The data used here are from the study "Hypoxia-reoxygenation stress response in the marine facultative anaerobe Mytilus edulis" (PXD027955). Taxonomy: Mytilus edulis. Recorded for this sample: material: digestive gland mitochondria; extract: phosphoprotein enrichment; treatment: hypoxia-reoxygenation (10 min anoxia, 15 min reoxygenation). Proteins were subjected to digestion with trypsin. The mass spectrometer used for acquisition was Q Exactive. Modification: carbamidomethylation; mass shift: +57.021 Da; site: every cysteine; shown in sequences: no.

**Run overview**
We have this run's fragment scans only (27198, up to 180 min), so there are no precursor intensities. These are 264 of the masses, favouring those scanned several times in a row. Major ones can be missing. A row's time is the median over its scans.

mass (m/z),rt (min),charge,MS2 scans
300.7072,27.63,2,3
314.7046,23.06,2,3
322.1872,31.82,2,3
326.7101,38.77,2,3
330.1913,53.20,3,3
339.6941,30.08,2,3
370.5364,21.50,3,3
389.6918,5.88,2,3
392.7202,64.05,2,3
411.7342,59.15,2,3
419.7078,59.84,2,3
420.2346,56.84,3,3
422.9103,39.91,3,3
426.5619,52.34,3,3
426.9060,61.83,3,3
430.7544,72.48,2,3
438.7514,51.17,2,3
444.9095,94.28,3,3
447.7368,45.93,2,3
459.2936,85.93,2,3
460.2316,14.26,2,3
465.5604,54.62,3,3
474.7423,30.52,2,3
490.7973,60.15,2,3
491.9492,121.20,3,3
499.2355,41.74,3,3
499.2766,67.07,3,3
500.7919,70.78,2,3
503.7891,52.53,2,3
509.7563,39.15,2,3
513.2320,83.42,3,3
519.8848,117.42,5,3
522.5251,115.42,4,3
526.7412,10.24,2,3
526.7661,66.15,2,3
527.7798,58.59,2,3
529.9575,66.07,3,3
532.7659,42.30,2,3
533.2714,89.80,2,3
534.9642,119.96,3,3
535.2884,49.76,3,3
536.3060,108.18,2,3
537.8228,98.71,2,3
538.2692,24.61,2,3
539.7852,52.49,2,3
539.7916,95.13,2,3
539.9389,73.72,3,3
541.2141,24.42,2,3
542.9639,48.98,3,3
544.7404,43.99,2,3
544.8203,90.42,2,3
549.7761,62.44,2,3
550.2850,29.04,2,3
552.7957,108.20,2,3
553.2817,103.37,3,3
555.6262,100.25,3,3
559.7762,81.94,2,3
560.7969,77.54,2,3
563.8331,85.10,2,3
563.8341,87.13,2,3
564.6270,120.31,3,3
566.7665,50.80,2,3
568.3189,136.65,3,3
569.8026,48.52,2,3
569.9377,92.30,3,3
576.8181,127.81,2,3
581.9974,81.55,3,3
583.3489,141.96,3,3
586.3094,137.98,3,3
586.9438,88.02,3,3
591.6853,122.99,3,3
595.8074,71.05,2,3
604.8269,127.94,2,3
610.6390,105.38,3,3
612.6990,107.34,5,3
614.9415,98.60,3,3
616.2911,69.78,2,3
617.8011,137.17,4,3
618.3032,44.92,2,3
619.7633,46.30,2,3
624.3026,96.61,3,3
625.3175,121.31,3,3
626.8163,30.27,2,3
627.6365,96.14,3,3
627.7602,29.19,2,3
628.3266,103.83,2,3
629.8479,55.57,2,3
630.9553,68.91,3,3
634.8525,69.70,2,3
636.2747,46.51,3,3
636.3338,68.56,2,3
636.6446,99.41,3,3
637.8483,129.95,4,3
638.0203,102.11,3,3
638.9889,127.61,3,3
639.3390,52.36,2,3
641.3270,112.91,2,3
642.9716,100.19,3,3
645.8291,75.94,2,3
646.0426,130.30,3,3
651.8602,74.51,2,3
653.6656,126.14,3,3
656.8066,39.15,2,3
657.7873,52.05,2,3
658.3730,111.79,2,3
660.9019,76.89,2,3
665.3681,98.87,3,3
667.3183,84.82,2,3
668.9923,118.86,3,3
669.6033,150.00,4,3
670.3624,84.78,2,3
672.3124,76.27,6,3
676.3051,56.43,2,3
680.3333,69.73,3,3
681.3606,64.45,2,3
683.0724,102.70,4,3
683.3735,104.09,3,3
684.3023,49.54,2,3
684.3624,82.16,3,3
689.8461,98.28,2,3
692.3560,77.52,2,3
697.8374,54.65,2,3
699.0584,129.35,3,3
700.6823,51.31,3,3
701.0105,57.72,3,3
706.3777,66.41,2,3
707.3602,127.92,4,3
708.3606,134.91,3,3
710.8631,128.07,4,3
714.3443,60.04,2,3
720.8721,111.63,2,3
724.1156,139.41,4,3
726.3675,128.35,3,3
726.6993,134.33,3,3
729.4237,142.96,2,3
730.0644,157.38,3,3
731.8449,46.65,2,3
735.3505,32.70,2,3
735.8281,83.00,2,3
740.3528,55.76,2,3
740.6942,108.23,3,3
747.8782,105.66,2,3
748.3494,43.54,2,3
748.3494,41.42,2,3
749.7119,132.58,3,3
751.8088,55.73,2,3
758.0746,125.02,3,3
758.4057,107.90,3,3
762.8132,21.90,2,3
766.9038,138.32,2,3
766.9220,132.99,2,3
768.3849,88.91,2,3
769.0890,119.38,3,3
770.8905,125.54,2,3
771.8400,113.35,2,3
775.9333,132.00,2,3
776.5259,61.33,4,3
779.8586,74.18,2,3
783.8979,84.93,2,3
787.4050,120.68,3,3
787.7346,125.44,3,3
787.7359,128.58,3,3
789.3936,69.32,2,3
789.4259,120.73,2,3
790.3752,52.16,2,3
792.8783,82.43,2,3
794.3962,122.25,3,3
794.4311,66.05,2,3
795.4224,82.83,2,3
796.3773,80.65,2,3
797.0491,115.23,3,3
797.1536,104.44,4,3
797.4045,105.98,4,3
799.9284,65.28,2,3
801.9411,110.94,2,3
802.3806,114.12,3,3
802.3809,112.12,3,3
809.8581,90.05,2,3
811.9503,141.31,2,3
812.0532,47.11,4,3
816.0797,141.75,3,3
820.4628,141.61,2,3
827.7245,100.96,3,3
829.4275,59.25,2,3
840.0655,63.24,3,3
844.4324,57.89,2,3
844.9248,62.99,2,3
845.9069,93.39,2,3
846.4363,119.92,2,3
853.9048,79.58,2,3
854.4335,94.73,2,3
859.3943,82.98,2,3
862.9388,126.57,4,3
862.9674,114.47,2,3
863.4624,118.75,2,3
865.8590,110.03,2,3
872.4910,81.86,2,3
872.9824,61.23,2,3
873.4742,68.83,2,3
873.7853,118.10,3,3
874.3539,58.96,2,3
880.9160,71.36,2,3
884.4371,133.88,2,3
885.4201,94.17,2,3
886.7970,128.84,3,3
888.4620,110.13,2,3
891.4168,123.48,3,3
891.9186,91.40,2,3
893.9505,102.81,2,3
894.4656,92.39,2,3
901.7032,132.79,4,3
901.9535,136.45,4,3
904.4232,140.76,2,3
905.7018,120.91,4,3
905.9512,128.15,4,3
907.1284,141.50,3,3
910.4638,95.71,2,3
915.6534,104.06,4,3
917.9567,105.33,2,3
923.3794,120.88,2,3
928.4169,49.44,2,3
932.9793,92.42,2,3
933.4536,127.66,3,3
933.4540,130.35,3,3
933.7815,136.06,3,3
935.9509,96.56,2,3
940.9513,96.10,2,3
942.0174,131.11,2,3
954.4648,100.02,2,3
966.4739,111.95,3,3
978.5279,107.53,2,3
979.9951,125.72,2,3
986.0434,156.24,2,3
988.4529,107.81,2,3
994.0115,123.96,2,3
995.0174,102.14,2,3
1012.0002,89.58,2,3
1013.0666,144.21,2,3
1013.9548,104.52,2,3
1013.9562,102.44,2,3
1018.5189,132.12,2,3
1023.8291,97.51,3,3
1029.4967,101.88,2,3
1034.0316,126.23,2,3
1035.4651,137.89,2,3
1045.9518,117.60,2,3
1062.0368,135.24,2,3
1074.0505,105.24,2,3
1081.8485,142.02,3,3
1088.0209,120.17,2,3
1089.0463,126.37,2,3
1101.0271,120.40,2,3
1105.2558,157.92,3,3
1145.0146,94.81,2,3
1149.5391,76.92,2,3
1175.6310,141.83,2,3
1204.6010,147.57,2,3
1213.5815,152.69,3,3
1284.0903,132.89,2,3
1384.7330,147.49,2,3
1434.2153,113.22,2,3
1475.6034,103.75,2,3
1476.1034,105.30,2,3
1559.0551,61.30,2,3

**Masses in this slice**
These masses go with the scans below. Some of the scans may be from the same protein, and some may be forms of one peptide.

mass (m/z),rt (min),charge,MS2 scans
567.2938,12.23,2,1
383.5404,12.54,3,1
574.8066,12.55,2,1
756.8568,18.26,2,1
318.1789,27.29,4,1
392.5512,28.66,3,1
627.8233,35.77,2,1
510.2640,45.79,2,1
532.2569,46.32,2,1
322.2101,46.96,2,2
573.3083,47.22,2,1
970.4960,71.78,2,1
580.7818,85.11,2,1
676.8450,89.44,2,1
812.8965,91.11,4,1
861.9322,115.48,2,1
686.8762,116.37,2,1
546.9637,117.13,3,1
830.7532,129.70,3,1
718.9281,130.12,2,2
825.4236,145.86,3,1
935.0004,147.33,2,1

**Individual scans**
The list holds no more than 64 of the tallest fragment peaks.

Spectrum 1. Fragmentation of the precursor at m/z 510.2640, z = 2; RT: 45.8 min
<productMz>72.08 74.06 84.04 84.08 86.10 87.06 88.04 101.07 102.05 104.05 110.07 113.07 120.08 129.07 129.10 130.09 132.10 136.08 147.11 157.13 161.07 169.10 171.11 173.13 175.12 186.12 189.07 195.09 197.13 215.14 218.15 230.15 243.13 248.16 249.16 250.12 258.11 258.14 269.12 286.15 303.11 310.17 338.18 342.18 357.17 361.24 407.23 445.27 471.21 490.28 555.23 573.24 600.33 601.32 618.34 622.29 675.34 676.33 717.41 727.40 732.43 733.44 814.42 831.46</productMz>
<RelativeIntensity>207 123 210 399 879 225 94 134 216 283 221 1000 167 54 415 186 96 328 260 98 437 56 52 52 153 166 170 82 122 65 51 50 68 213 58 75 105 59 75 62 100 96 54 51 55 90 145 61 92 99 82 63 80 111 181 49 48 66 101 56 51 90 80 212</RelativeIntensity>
Annotated peaks: 147.11 y1 +K, 248.16 y2 +T, 361.24 y3 +I, 490.28 y4 +E, 618.34 y5 +Q, 717.41 y6 +V, 831.46 y7 +N, 189.07 b2 +GM, 303.11 b3 +N, 129.10 y1-H2O, 130.09 y1-NH3, 230.15 y2-H2O, 600.33 y5-H2O, 601.32 y5-NH3, 814.42 y7-NH3, 407.23 y7-H2O^2, 161.07 a2, 342.18 int. NVQ, 357.17 int. VQE, 471.21 int. NVQE, 72.08 V immonium, 74.06 T immonium, 84.04 E-H2O immonium, 84.08 K-NH3 immonium, 86.10 L/I immonium, 87.06 N immonium, 101.07 Q immonium, 102.05 E immonium, 104.05 M immonium
Putative peptide: GMNVQEITK - high, 99%
Source protein: Vigilin (MEDL_42451, A0A8S3T7P4)

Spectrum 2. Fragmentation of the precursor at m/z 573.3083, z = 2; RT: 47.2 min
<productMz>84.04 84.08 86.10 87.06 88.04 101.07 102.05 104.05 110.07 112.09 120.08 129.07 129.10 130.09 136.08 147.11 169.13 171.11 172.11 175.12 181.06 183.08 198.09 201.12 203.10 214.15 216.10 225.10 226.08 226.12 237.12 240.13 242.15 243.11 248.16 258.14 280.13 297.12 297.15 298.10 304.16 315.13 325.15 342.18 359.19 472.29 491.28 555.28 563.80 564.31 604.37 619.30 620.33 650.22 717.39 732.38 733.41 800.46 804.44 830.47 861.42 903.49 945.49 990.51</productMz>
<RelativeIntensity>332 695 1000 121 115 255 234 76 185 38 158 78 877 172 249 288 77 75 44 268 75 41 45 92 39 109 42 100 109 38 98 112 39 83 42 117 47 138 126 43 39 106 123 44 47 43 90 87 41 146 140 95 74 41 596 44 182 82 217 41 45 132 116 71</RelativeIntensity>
Annotated peaks: 147.11 y1 +K, 491.28 y5, 604.37 y6 +I, 733.41 y7 +E, 804.44 y8 +A, 243.11 b2 +QN, 342.18 b3 +V, 129.10 y1-H2O, 130.09 y1-NH3, 225.10 b2-H2O, 226.08 b2-NH3, 325.15 b3-NH3, 101.07 a1, 564.31 precursor-H2O^2, 240.13 int. SAV-H2O, 258.14 int. SAV, 359.19 int. ISSA, 84.04 E-H2O immonium, 84.08 K-NH3 immonium, 86.10 L/I immonium, 87.06 N immonium, 102.05 E immonium
Putative peptide: QNVAEISSAVK - high, 99%
Source protein: SMP-LTD domain-containing protein (MEDL_28915, A0A8S3SA73)

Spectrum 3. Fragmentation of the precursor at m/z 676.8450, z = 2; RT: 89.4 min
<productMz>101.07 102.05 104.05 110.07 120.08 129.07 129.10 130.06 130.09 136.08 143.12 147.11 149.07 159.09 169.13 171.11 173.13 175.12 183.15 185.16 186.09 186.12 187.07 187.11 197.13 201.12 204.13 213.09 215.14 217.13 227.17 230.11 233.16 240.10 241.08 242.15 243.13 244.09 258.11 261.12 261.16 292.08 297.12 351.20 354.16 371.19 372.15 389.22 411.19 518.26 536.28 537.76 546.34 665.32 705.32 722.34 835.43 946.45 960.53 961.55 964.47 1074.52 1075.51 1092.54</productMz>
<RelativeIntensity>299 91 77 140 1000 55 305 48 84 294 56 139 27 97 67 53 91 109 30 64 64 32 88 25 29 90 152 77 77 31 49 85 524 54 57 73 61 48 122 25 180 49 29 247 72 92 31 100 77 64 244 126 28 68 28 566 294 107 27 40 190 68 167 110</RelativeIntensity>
Annotated peaks: 147.11 y1 +K, 204.13 y2 +G, 351.20 y3 +F, 536.28 y5 +GQ, 665.32 y6 +E, 722.34 y7 +G, 835.43 y8 +L, 964.47 y9 +E, 1092.54 y10 +Q, 261.16 b2 +FL, 389.22 b3 +Q, 518.26 b4 +E, 129.10 y1-H2O, 130.09 y1-NH3, 186.12 y2-H2O, 187.11 y2-NH3, 705.32 y7-NH3, 946.45 y9-H2O, 1074.52 y10-H2O, 1075.51 y10-NH3, 537.76 y10-H2O^2, 233.16 a2, 143.12 int. LG-CO, 171.11 int. LG, 186.09 int. GQ, 187.07 int. GE, 215.14 int. EL-CO, 230.11 int. QE-CO, 240.10 int. QE-H2O, 242.15 int. LQ, 243.13 int. EL, 244.09 int. GEG, 258.11 int. QE, 371.19 int. LQE, 372.15 int. GEGQ, 101.07 Q immonium, 102.05 E immonium, 120.08 F immonium
Putative peptide: FLQELGEGQFGK - high, 99%
Source protein: Tyrosine-protein kinase receptor (MEDL_21678, A0A8S3RKK3)

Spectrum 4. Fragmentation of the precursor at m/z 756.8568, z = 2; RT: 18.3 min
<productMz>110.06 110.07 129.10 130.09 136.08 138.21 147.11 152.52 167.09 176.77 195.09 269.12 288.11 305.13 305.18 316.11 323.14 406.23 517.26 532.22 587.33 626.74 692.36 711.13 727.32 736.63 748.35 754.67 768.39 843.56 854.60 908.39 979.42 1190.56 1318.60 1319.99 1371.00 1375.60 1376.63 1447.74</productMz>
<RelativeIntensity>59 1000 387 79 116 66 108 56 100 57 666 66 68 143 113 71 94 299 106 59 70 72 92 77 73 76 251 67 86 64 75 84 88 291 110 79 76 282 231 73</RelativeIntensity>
Annotated peaks: 147.11 y1 +K, 305.18 y3 +GT, 406.23 y4 +T, 768.39 y7 +YAQ, 1190.56 y11, 195.09 b2 +HG, 323.14 b3 +Q, 908.39 b8, 979.42 b9 +A, 129.10 y1-H2O, 130.09 y1-NH3, 517.26 y5-NH3, 305.13 b3-H2O, 727.32 b7-H2O, 167.09 a2, 748.35 precursor-NH3^2, 110.07 H immonium, 136.08 Y immonium
Putative peptide: HGQGTYTYAQTGTK - high, 99%
Source protein: Radial spoke head 1 homolog (MEDL_19809, A0A8S3RFC1)

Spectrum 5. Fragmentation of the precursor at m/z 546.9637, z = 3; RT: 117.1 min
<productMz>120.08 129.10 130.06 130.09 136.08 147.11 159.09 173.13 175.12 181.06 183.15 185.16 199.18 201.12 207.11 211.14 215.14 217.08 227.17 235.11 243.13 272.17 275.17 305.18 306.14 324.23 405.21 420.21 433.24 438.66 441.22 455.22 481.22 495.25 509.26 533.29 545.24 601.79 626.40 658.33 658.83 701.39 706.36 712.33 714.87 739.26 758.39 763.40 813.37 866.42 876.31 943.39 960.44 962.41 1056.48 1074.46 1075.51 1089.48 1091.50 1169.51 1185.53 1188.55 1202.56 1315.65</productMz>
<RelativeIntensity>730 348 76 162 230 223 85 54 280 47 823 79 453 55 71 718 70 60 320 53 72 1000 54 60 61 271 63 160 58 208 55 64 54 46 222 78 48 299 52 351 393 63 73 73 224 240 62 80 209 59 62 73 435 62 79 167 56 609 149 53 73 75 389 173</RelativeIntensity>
Annotated peaks: none made
Putative peptide: no confident match

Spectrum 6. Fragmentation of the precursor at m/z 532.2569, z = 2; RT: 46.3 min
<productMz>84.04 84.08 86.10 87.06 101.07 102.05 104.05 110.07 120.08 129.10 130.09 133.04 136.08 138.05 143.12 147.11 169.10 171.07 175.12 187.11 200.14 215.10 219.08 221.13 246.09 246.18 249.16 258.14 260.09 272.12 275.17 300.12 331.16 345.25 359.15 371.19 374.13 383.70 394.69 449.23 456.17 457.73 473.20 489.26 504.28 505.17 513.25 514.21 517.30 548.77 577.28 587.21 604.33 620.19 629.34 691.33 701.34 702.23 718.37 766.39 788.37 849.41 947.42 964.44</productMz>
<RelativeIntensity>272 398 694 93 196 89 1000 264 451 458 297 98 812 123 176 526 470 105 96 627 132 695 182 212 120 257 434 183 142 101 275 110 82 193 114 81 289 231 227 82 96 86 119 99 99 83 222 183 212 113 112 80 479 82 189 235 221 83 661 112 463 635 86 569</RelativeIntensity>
Annotated peaks: 147.11 y1 +K, 246.18 y2 +V, 345.25 y3 +V, 517.30 y5 +GD, 604.33 y6 +S, 718.37 y7 +N, 849.41 y8 +M, 964.44 y9 +D, 215.10 b2 +VD, 129.10 y1-H2O, 130.09 y1-NH3, 701.34 y7-NH3, 947.42 y9-NH3, 587.21 b6-NH3, 702.23 b7-NH3, 187.11 a2, 260.09 int. SGD, 272.12 int. GDV, 359.15 int. SGDV, 371.19 int. GDVV, 374.13 int. NSGD, 84.08 K-NH3 immonium, 87.06 N immonium, 104.05 M immonium
Putative peptide: VDMNSGDVVK - high, 99%
Source protein: FERMT2 (MEDL_4522, A0A8S3PYD6)

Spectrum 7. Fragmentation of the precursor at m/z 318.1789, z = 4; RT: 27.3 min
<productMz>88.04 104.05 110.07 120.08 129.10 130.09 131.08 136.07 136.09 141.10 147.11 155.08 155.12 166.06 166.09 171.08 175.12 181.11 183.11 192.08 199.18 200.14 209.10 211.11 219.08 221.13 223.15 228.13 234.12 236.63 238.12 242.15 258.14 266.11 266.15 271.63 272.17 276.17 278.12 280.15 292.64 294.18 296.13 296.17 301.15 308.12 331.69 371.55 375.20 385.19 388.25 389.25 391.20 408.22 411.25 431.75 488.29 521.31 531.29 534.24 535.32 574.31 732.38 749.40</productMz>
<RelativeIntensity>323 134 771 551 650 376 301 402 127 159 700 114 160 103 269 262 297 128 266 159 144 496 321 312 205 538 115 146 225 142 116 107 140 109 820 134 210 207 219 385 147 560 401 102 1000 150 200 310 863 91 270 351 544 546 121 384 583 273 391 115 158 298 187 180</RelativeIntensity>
Annotated peaks: 147.11 y1 +K, 131.08 y2^2 +N, 521.31 y4 +FL, 391.20 b3 +YLN, 129.10 y1-H2O, 130.09 y1-NH3, 375.20 int. FLN, 120.08 F immonium, 136.07 Y immonium
Putative peptide: YLNTTRFLNK - fairly high, 90%
Source protein: HMCN (MEDL_63233, A0A8S3VBR5)

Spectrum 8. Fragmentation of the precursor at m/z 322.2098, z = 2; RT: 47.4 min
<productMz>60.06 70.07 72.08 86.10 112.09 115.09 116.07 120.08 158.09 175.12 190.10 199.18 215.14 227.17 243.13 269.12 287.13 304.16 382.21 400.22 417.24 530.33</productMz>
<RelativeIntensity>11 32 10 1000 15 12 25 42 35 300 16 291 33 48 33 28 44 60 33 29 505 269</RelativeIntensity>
Annotated peaks: none made
Putative peptide: no confident match

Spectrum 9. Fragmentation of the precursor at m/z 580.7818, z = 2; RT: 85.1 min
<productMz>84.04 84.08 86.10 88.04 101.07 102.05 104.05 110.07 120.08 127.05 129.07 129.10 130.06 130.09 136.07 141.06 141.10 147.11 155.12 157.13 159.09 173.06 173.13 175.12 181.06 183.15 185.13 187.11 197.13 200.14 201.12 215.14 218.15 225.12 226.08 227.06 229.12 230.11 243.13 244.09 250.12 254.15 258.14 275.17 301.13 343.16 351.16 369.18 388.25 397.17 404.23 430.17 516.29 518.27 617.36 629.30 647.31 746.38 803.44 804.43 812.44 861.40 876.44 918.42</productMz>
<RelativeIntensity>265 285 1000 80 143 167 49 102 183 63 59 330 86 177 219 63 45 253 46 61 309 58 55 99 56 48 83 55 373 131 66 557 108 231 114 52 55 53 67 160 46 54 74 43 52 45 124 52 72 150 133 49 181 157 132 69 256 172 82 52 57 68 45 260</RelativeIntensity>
Annotated peaks: 147.11 y1 +K, 218.15 y2 +A, 404.23 y3 +W, 518.27 y4 +N, 647.31 y5 +E, 746.38 y6 +V, 861.40 y7 +D, 918.42 y8 +G, 243.13 b2 +EL, 129.10 y1-H2O, 130.09 y1-NH3, 200.14 y2-H2O, 201.12 y2-NH3, 629.30 y5-H2O, 225.12 b2-H2O, 397.17 b4-H2O, 102.05 a1, 215.14 a2, 173.06 int. GD, 226.08 int. EN-H2O, 229.12 int. VE, 244.09 int. EN, 301.13 int. NW, 343.16 int. VEN, 430.17 int. ENW, 84.04 E-H2O immonium, 84.08 K-NH3 immonium, 86.10 L/I immonium, 88.04 D immonium, 159.09 W immonium
Putative peptide: ELGDVENWAK - high, 99%
Source protein: Biogenesis of lysosome-related organelles complex 1 subunit 1 (MEDL_40421, A0A8S3T1C8)

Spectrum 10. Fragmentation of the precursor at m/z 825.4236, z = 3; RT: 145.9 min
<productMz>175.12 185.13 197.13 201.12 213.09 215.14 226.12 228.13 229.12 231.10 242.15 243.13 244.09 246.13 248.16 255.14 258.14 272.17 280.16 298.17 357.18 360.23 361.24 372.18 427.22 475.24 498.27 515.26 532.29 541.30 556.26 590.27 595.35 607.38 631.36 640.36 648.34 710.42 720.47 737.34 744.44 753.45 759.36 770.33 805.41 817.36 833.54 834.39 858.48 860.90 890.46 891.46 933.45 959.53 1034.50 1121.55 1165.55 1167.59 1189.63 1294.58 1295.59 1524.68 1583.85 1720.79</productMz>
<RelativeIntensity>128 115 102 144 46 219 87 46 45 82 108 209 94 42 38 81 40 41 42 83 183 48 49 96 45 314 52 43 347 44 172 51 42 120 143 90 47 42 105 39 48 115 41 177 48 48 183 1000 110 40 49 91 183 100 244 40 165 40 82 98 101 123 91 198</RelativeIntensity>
Annotated peaks: 175.12 y1 +R, 475.24 y3 +YH, 590.27 y4 +D, 737.34 y5 +F, 834.39 y6 +P, 933.45 y7 +V, 1034.50 y8 +T, 1165.55 y9 +M, 1294.58 y10 +E, 1524.68 y12 +TE, 1720.79 y14 +PV, 860.90 y14^2, 185.13 b2 +LA, 541.30 b5 +LQD, 753.45 b7 +LV, 817.36 y6-NH3, 280.16 int. PVT-H2O, 298.17 int. PVT, 357.18 int. LQD, 427.22 int. PVTE, 556.26 int. PVTEE, 1295.59 y10 13C
Putative peptide: LALQDLVPVTEEMTVPFDYHR isolated at M+1 - high, 99%
Source protein: Vigilin (MEDL_42451, A0A8S3T7P4)

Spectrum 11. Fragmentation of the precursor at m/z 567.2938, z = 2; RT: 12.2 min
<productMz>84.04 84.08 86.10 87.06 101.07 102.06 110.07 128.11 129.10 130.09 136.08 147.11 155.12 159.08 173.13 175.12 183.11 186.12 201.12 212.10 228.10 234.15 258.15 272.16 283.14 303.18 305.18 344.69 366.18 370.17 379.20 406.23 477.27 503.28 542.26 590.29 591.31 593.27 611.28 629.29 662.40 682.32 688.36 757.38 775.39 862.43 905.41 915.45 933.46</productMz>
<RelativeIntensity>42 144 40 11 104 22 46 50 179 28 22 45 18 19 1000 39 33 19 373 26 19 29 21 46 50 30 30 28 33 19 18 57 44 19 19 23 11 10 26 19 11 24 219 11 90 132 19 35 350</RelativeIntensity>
Annotated peaks: 147.11 y1 +K, 234.15 y2 +S, 305.18 y3 +A, 406.23 y4 +T, 477.27 y5 +A, 591.31 y6 +N, 688.36 y7 +P, 344.69 y7^2, 775.39 y8 +S, 862.43 y9 +S, 933.46 y10 +A, 201.12 b2 +TV, 272.16 b3 +A, 129.10 y1-H2O, 130.09 y1-NH3, 757.38 y8-H2O, 379.20 y8-H2O^2, 915.45 y10-H2O, 183.11 b2-H2O, 173.13 a2, 159.08 int. AS, 212.10 int. PN, 258.15 int. VAS, 283.14 int. PNA, 370.17 int. SPNA, 542.26 int. PNATAS, 84.08 K-NH3 immonium, 87.06 N immonium
Putative peptide: TVASSPNATASK - high, 99%
Source protein: ADP-ribosyl cyclase/cyclic ADP-ribose hydrolase (MEDL_1258, A0A8S3PPX2)

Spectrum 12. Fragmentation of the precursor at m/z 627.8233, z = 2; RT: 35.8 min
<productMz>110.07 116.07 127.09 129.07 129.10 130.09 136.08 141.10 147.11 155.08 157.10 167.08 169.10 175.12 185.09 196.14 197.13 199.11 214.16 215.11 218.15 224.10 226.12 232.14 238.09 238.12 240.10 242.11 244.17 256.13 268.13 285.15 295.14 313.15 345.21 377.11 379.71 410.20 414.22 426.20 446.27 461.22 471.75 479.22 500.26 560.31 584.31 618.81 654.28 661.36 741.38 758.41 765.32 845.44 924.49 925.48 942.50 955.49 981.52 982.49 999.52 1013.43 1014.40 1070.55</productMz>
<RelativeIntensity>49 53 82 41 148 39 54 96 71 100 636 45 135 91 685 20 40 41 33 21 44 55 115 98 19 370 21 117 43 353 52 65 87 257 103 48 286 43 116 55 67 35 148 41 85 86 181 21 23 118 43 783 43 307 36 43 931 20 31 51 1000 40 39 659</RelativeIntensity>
Annotated peaks: 175.12 y1 +R, 232.14 y2 +G, 446.27 y4 +TI, 560.31 y5 +N, 661.36 y6 +T, 758.41 y7 +P, 379.71 y7^2, 845.44 y8 +S, 942.50 y9 +P, 471.75 y9^2, 999.52 y10 +G, 500.26 y10^2, 1070.55 y11 +A, 584.31 y12^2 +P, 185.09 b2 +SP, 256.13 b3 +A, 313.15 b4 +G, 410.20 b5 +P, 215.11 y2-NH3, 741.38 y7-NH3, 414.22 y8-H2O^2, 924.49 y9-H2O, 925.48 y9-NH3, 981.52 y10-H2O, 982.49 y10-NH3, 167.08 b2-H2O, 238.12 b3-H2O, 295.14 b4-H2O, 479.22 b6-H2O, 157.10 a2, 285.15 a4, 618.81 precursor-H2O^2, 127.09 int. GP-CO, 129.07 int. AG, 141.10 int. PA-CO, 155.08 int. GP, 169.10 int. PA, 199.11 int. PT, 224.10 int. GPS-H2O, 226.12 int. PAG, 242.11 int. GPS
Putative peptide: SPAGPSPTNTIGR - high, 99%
Source protein: FERMT2 (MEDL_4522, A0A8S3PYD6)

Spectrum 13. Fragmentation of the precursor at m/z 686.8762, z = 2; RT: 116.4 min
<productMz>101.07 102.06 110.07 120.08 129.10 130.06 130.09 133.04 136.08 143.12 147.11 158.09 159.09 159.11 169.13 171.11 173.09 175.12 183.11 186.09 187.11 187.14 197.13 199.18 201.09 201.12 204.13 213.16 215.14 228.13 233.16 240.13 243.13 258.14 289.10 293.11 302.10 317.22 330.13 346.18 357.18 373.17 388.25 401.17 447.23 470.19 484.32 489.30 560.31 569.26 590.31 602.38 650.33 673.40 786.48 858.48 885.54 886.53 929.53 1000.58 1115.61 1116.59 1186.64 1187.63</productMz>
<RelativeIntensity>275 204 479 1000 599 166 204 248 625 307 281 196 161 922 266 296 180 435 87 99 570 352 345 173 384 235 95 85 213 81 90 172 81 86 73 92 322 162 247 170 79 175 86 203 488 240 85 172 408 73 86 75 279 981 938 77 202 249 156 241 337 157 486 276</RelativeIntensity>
Annotated peaks: 175.12 y1 +R, 346.18 y4 +GGG, 447.23 y5 +T, 560.31 y6 +I, 673.40 y7 +L, 786.48 y8 +I, 885.54 y9 +V, 1000.58 y10 +D, 1115.61 y11 +D, 1186.64 y12 +A, 187.11 b2 +SV, 258.14 b3 +A, 373.17 b4 +D, 158.09 y1-NH3, 240.13 b3-H2O, 470.19 b5-H2O, 569.26 b6-H2O, 159.11 a2, 143.12 int. VA-CO, 171.11 int. VA, 187.14 int. IT-CO, 197.13 int. IT-H2O, 213.16 int. VI, 215.14 int. IT, 302.10 int. ADD, 330.13 int. DDV, 401.17 int. VADD
Putative peptide: SVADDVILITGGGR - high, 99%
Source protein: Short-chain dehydrogenase/reductase 3 (MEDL_27244, A0A8S3S8P8)

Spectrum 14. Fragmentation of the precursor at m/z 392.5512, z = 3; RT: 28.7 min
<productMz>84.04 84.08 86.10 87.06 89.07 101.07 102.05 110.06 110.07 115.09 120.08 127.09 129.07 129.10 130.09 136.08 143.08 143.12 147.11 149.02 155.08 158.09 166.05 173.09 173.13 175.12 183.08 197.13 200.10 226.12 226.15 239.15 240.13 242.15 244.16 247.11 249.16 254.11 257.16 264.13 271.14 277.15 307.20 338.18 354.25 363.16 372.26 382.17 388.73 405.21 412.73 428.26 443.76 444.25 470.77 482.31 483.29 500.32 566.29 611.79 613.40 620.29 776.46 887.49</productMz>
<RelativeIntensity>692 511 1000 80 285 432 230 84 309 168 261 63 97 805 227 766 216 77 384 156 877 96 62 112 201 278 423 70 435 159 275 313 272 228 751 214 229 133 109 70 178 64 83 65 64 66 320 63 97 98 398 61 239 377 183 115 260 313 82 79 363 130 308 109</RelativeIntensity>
Annotated peaks: 147.11 y1 +K, 244.16 y2 +P, 372.26 y3 +K, 500.32 y4 +Q, 613.40 y5 +L, 307.20 y5^2, 776.46 y6 +Y, 388.73 y6^2, 129.10 y1-H2O, 130.09 y1-NH3, 226.15 y2-H2O, 354.25 y3-H2O, 482.31 y4-H2O, 483.29 y4-NH3, 242.15 y4-NH3^2, 887.49 y7-NH3, 444.25 y7-NH3^2, 183.08 b2-H2O, 254.11 b3-H2O, 382.17 b4-H2O, 102.05 a1, 173.09 a2, 115.09 int. AA-CO, 143.08 int. AA, 200.10 int. AQ, 249.16 int. YL-CO, 257.16 int. QK, 271.14 int. AAQ, 277.15 int. YL, 363.16 int. AQY, 405.21 int. QYL, 84.04 E-H2O immonium, 84.08 K-NH3 immonium, 86.10 L/I immonium, 101.07 Q immonium, 136.08 Y immonium
Putative peptide: EAAQYLQKPK - high, 99%
Source protein: FERMT2 (MEDL_4522, A0A8S3PYD6)

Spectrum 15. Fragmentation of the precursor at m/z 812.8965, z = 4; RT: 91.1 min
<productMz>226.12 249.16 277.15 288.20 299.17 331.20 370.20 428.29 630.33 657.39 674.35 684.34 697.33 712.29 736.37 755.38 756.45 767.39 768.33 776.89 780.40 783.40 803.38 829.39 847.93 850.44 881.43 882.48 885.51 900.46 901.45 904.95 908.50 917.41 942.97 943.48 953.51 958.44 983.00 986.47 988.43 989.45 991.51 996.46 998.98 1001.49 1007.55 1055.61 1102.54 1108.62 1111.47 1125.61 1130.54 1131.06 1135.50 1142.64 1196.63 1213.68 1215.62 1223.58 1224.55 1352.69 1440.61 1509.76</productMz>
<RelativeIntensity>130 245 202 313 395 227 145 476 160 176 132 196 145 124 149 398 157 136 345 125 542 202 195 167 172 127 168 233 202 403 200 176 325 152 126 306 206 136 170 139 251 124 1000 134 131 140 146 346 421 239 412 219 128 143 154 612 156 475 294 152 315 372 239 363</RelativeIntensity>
Annotated peaks: 331.20 y3 +PSK, 780.40 y7, 908.50 y8 +K, 1007.55 y9 +V, 1108.62 y10 +T, 370.20 y10^3, 776.89 y14^2, 847.93 y16^2 +AA, 904.95 y17^2 +N, 829.39 b7, 958.44 b8 +E, 1130.54 b10 +AT, 226.12 b2-H2O
Putative peptide: DKVDELEEATFYNAADETVTVKPQSHPSK - fairly high, 90%
Source protein: SMP-LTD domain-containing protein (MEDL_28915, A0A8S3SA73)
Looks chimeric with: IYAEDPNNAFMPGAGPLHHLTTPEASQNVR, 4+, precursor 812.65. Ions: 277.15 b2, 674.35 y6, 900.46 y8, 988.43 b9, 1001.49 y9, 1102.54 y10, 1135.50 b10, 1352.69 y12

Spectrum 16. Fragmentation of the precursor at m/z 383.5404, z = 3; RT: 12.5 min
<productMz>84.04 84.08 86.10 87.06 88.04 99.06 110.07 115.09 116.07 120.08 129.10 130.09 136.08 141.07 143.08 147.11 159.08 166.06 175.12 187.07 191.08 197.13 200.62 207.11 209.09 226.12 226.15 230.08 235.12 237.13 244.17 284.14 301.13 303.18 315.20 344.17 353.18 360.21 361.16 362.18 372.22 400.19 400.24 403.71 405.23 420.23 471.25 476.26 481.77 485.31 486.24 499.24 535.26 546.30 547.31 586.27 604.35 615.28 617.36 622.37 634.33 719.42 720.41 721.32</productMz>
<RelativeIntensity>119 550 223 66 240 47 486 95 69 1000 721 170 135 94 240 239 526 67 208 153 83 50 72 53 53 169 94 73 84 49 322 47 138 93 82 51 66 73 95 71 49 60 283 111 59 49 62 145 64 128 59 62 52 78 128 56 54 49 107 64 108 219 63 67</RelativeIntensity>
Annotated peaks: 147.11 y1 +K, 244.17 y2 +P, 315.20 y3 +A, 485.31 y5 +GI, 622.37 y6 +H, 719.42 y7 +P, 360.21 y7^2, 481.77 y9^2 +DK, 187.07 b2 +DA, 721.32 b7, 361.16 b7^2, 129.10 y1-H2O, 130.09 y1-NH3, 226.15 y2-H2O, 88.04 a1, 159.08 a2, 405.23 int. PHGI, 420.23 int. KPHG, 476.26 int. PHGIA, 84.08 K-NH3 immonium, 86.10 L/I immonium, 110.07 H immonium
Putative peptide: DADKPHGIAPK - high, 99%
Source protein: AIF1 (MEDL_35695, A0A8S3SW58)

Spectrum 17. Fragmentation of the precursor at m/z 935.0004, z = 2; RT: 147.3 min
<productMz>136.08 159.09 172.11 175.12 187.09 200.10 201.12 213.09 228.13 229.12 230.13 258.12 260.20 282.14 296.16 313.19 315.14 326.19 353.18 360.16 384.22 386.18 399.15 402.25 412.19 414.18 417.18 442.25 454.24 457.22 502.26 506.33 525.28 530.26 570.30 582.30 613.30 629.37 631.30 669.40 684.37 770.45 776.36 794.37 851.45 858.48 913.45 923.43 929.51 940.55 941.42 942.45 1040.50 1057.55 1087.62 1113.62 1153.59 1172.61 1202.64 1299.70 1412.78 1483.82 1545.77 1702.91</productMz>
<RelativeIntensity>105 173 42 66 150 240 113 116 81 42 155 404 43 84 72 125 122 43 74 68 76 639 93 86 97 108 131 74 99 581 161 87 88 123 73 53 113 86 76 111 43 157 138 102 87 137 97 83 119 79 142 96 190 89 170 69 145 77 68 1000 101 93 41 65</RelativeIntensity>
Annotated peaks: 260.20 y2 +IK, 506.33 y4 +FV, 669.40 y5 +Y, 770.45 y6 +T, 940.55 y8 +GI, 1087.62 y9 +F, 1202.64 y10 +D, 1299.70 y11 +P, 1412.78 y12 +L, 1483.82 y13 +A, 258.12 b2 +AW, 386.18 b3 +Q, 457.22 b4 +A, 570.30 b5 +L, 230.13 a2, 172.11 int. QA-CO, 200.10 int. QA, 213.09 int. PD, 313.19 int. QAL, 315.14 int. WQ, 360.16 int. PDF, 412.19 int. TYF, 417.18 int. PDFG, 530.26 int. PDFGI, 631.30 int. PDFGIT, 136.08 Y immonium, 159.09 W immonium
Putative peptide: AWQALPDFGITYFVIK - high, 99%
Source protein: FERMT2 (MEDL_4522, A0A8S3PYD6)

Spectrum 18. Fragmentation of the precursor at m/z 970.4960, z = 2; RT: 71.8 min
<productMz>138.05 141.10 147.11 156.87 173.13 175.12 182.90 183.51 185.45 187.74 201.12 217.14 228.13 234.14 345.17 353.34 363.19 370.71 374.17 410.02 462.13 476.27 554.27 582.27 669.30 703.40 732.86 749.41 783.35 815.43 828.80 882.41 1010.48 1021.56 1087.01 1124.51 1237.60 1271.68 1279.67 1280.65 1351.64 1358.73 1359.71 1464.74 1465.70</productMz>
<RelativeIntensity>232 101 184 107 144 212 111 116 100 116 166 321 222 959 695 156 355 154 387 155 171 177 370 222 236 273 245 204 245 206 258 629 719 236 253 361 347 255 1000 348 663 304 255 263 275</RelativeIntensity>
Annotated peaks: 147.11 y1 +K, 234.14 y2 +S, 363.19 y3 +E, 476.27 y4 +I, 703.40 y6 +NL, 1271.68 y11, 1358.73 y12 +S, 374.17 b3 +IME, 582.27 b5 +AH, 669.30 b6 +S, 783.35 b7 +N, 882.41 b8 +V, 1010.48 b9 +Q, 1124.51 b10 +N, 1237.60 b11 +L, 1351.64 b12 +N, 1464.74 b13 +L, 732.86 b13^2, 345.17 y3-H2O, 217.14 a2, 554.27 a5, 228.13 int. VQ
Putative peptide: IMEAHSNVQNLNLIESK - high, 99%
Source protein: FERMT2 (MEDL_4522, A0A8S3PYD6)

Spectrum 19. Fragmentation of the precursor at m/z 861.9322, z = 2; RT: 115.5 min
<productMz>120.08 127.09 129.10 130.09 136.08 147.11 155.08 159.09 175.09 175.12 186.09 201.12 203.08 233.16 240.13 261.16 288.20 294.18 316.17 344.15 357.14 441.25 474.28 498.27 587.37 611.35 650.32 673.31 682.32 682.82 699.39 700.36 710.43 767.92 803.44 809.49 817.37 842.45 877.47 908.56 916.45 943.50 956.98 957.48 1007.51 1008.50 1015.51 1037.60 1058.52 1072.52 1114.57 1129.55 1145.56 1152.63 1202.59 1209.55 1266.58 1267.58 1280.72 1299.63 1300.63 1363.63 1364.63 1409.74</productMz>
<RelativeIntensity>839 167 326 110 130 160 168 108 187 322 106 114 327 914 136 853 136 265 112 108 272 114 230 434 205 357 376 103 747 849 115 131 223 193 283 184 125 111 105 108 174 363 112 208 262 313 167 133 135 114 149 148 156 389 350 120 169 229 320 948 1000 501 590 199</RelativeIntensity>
Annotated peaks: 175.12 y1 +R, 288.20 y2 +L, 474.28 y3 +W, 587.37 y4 +I, 803.44 y6 +SE, 1209.55 y10, 1266.58 y11 +G, 1363.63 y12 +P, 682.32 y12^2, 261.16 b2 +LF, 699.39 y5-NH3, 943.50 y8-CH4SO, 1058.52 y9-CH4SO, 1145.56 y10-CH4SO, 1202.59 y11-CH4SO, 1299.63 y12-CH4SO, 650.32 y12-CH4SO^2, 673.31 y12-H2O^2, 233.16 a2, 357.14 int. PGSD, 120.08 F immonium, 159.09 W immonium, 682.82 y12^2 13C, 1267.58 y11 13C, 1300.63 y12-CH4SO 13C, 1364.63 y12 13C
Putative peptide: LFVPGSDGM(+15.99)SEIWLR - high, 99%
Source protein: FERMT2 (MEDL_4522, A0A8S3PYD6)

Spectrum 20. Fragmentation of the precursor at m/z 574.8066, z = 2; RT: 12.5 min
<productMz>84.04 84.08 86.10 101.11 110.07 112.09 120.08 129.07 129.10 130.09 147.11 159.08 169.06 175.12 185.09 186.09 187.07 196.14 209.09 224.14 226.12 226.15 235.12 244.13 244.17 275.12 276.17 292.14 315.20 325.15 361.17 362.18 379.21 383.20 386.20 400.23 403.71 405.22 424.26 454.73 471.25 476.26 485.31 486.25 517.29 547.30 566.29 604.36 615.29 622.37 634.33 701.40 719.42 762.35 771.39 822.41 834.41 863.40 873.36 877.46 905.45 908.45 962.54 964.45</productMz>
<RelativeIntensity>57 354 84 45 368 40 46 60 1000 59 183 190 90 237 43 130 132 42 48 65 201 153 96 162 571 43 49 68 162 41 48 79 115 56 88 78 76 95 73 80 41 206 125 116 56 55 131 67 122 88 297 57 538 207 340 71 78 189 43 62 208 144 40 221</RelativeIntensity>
The same neutral mass as scan 16, in a different charge state and at about the same time. Shared peaks include that scan's b2, b7^2, y1, y2, y3, y5, y6 and y7.
Annotated peaks: 147.11 y1 +K, 244.17 y2 +P, 315.20 y3 +A, 485.31 y5 +GI, 622.37 y6 +H, 719.42 y7 +P, 424.26 y8^2 +K, 962.54 y9 +D, 517.29 y10^2 +A, 187.07 b2 +DA, 361.17 b7^2, 834.41 b8 +I, 905.45 b9 +A, 129.10 y1-H2O, 130.09 y1-NH3, 226.15 y2-H2O, 169.06 b2-H2O, 159.08 a2, 566.29 precursor-NH3^2, 292.14 int. PHG, 379.21 int. HGIA, 405.22 int. PHGI, 476.26 int. PHGIA, 84.08 K-NH3 immonium, 86.10 L/I immonium, 101.11 K immonium, 110.07 H immonium
Putative peptide: DADKPHGIAPK - high, 99%
Source protein: AIF1 (MEDL_35695, A0A8S3SW58)

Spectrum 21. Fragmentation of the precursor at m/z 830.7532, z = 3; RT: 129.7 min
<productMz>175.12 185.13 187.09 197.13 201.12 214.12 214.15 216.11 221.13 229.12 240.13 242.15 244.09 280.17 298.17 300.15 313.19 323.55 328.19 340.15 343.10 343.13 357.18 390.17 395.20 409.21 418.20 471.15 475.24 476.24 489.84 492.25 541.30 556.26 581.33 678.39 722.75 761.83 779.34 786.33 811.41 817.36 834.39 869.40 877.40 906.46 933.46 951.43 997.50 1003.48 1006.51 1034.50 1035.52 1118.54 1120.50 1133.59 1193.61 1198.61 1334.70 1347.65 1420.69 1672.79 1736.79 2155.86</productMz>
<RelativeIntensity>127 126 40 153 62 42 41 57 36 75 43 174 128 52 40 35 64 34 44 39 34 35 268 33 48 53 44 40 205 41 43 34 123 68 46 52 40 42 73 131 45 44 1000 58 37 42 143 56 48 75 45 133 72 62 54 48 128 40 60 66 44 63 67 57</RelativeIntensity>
Annotated peaks: 175.12 y1 +R, 475.24 y3 +YH, 834.39 y6 +PFD, 933.46 y7 +V, 1034.50 y8 +T, 1736.79 y14, 185.13 b2 +LA, 541.30 b5 +LQD, 817.36 y6-NH3, 761.83 y12-H2O^2, 1672.79 y14-CH4SO, 280.17 int. PVT-H2O, 298.17 int. PVT, 313.19 int. ALQ, 328.19 int. DLV, 357.18 int. LQD, 556.26 int. PVTEE
Putative peptide: LALQDLVPVTEEM(+15.99)TVPFDYHR isolated at M+1 - fairly high, 90%
Source protein: Vigilin (MEDL_42451, A0A8S3T7P4)

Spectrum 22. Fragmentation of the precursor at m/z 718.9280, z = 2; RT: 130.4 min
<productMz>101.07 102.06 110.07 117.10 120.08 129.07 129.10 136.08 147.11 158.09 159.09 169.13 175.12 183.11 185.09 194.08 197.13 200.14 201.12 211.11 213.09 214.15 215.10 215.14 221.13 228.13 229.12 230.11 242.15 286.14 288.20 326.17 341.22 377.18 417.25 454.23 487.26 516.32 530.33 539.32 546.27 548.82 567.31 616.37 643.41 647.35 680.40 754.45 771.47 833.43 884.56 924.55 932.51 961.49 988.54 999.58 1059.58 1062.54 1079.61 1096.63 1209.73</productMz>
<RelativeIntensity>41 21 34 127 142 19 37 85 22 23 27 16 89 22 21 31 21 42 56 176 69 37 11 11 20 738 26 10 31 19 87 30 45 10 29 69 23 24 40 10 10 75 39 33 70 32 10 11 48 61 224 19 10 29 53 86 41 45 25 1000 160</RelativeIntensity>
Annotated peaks: 175.12 y1 +R, 288.20 y2 +L, 417.25 y3 +E, 530.33 y4 +L, 643.41 y5 +I, 771.47 y6 +Q, 884.56 y7 +L, 999.58 y8 +D, 1096.63 y9 +P, 548.82 y9^2, 1209.73 y10 +I, 228.13 b2 +VQ, 341.22 b3 +I, 158.09 y1-NH3, 754.45 y6-NH3, 1079.61 y9-NH3, 211.11 b2-NH3, 200.14 a2, 185.09 int. PD-CO, 201.12 int. DL-CO, 213.09 int. PD, 214.15 int. QI-CO, 229.12 int. DL, 242.15 int. QI, 326.17 int. IPD, 454.23 int. QIPD, 567.31 int. PDLQI, 101.07 Q immonium, 102.06 E immonium
Putative peptide: VQIPDLQILELR - high, 99%
Source protein: FERMT2 (MEDL_4522, A0A8S3PYD6)

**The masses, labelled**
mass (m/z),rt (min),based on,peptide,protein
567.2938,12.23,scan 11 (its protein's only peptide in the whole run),TVASSPNATASK,ADP-ribosyl cyclase/cyclic ADP-ribose hydrolase (A0A8S3PPX2) (rests on one peptide)
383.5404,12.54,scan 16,DADKPHGIAPK,AIF1 (A0A8S3SW58)
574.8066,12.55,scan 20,DADKPHGIAPK,AIF1 (A0A8S3SW58)
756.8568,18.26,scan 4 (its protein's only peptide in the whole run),HGQGTYTYAQTGTK,Radial spoke head 1 homolog (A0A8S3RFC1) (rests on one peptide)
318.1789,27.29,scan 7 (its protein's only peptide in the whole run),YLNTTRFLNK,HMCN (A0A8S3VBR5) (rests on one peptide)
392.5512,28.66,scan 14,EAAQYLQKPK,FERMT2 (A0A8S3PYD6)
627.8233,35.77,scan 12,SPAGPSPTNTIGR,FERMT2 (A0A8S3PYD6)
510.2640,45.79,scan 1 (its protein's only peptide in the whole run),GMNVQEITK,Vigilin (A0A8S3T7P4) (rests on one peptide)
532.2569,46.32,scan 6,VDMNSGDVVK,FERMT2 (A0A8S3PYD6)
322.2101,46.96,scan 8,unknown,-
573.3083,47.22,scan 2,QNVAEISSAVK,SMP-LTD domain-containing protein (A0A8S3SA73)
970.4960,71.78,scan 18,IMEAHSNVQNLNLIESK,FERMT2 (A0A8S3PYD6)
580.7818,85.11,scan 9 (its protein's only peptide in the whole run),ELGDVENWAK,Biogenesis of lysosome-related organelles complex 1 subunit 1 (A0A8S3T1C8) (rests on one peptide)
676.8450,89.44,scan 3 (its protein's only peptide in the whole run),FLQELGEGQFGK,Tyrosine-protein kinase receptor (A0A8S3RKK3) (rests on one peptide)
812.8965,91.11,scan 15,DKVDELEEATFYNAADETVTVKPQSHPSK,SMP-LTD domain-containing protein (A0A8S3SA73)
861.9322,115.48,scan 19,LFVPGSDGM(+15.99)SEIWLR,FERMT2 (A0A8S3PYD6)
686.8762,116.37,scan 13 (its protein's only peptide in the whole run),SVADDVILITGGGR,Short-chain dehydrogenase/reductase 3 (A0A8S3S8P8) (rests on one peptide)
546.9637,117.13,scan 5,unknown,-
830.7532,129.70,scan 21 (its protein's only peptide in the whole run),LALQDLVPVTEEM(+15.99)TVPFDYHR isolated at M+1,Vigilin (A0A8S3T7P4) (rests on one peptide)
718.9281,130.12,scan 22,VQIPDLQILELR,FERMT2 (A0A8S3PYD6)
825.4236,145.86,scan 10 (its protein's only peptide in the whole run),LALQDLVPVTEEMTVPFDYHR isolated at M+1,Vigilin (A0A8S3T7P4) (rests on one peptide)
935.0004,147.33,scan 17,AWQALPDFGITYFVIK,FERMT2 (A0A8S3PYD6)

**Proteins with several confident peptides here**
- Scans 1, 10 and 21: 2 peptides of Vigilin (MEDL_42451, A0A8S3T7P4). These scans cover residues 771-779 and 851-871 of its 1156 residues.
- Scans 2 and 15: 2 peptides of SMP-LTD domain-containing protein (MEDL_28915, A0A8S3SA73). These scans cover residues 156-166 and 322-350 of its 842 residues.
- Scans 6, 12, 14, 17, 18, 19 and 22: 7 peptides of FERMT2 (MEDL_4522, A0A8S3PYD6). These scans cover residues 90-101, 184-196, 246-255, 463-477, 532-548, 554-569 and 589-598 of its 672 residues.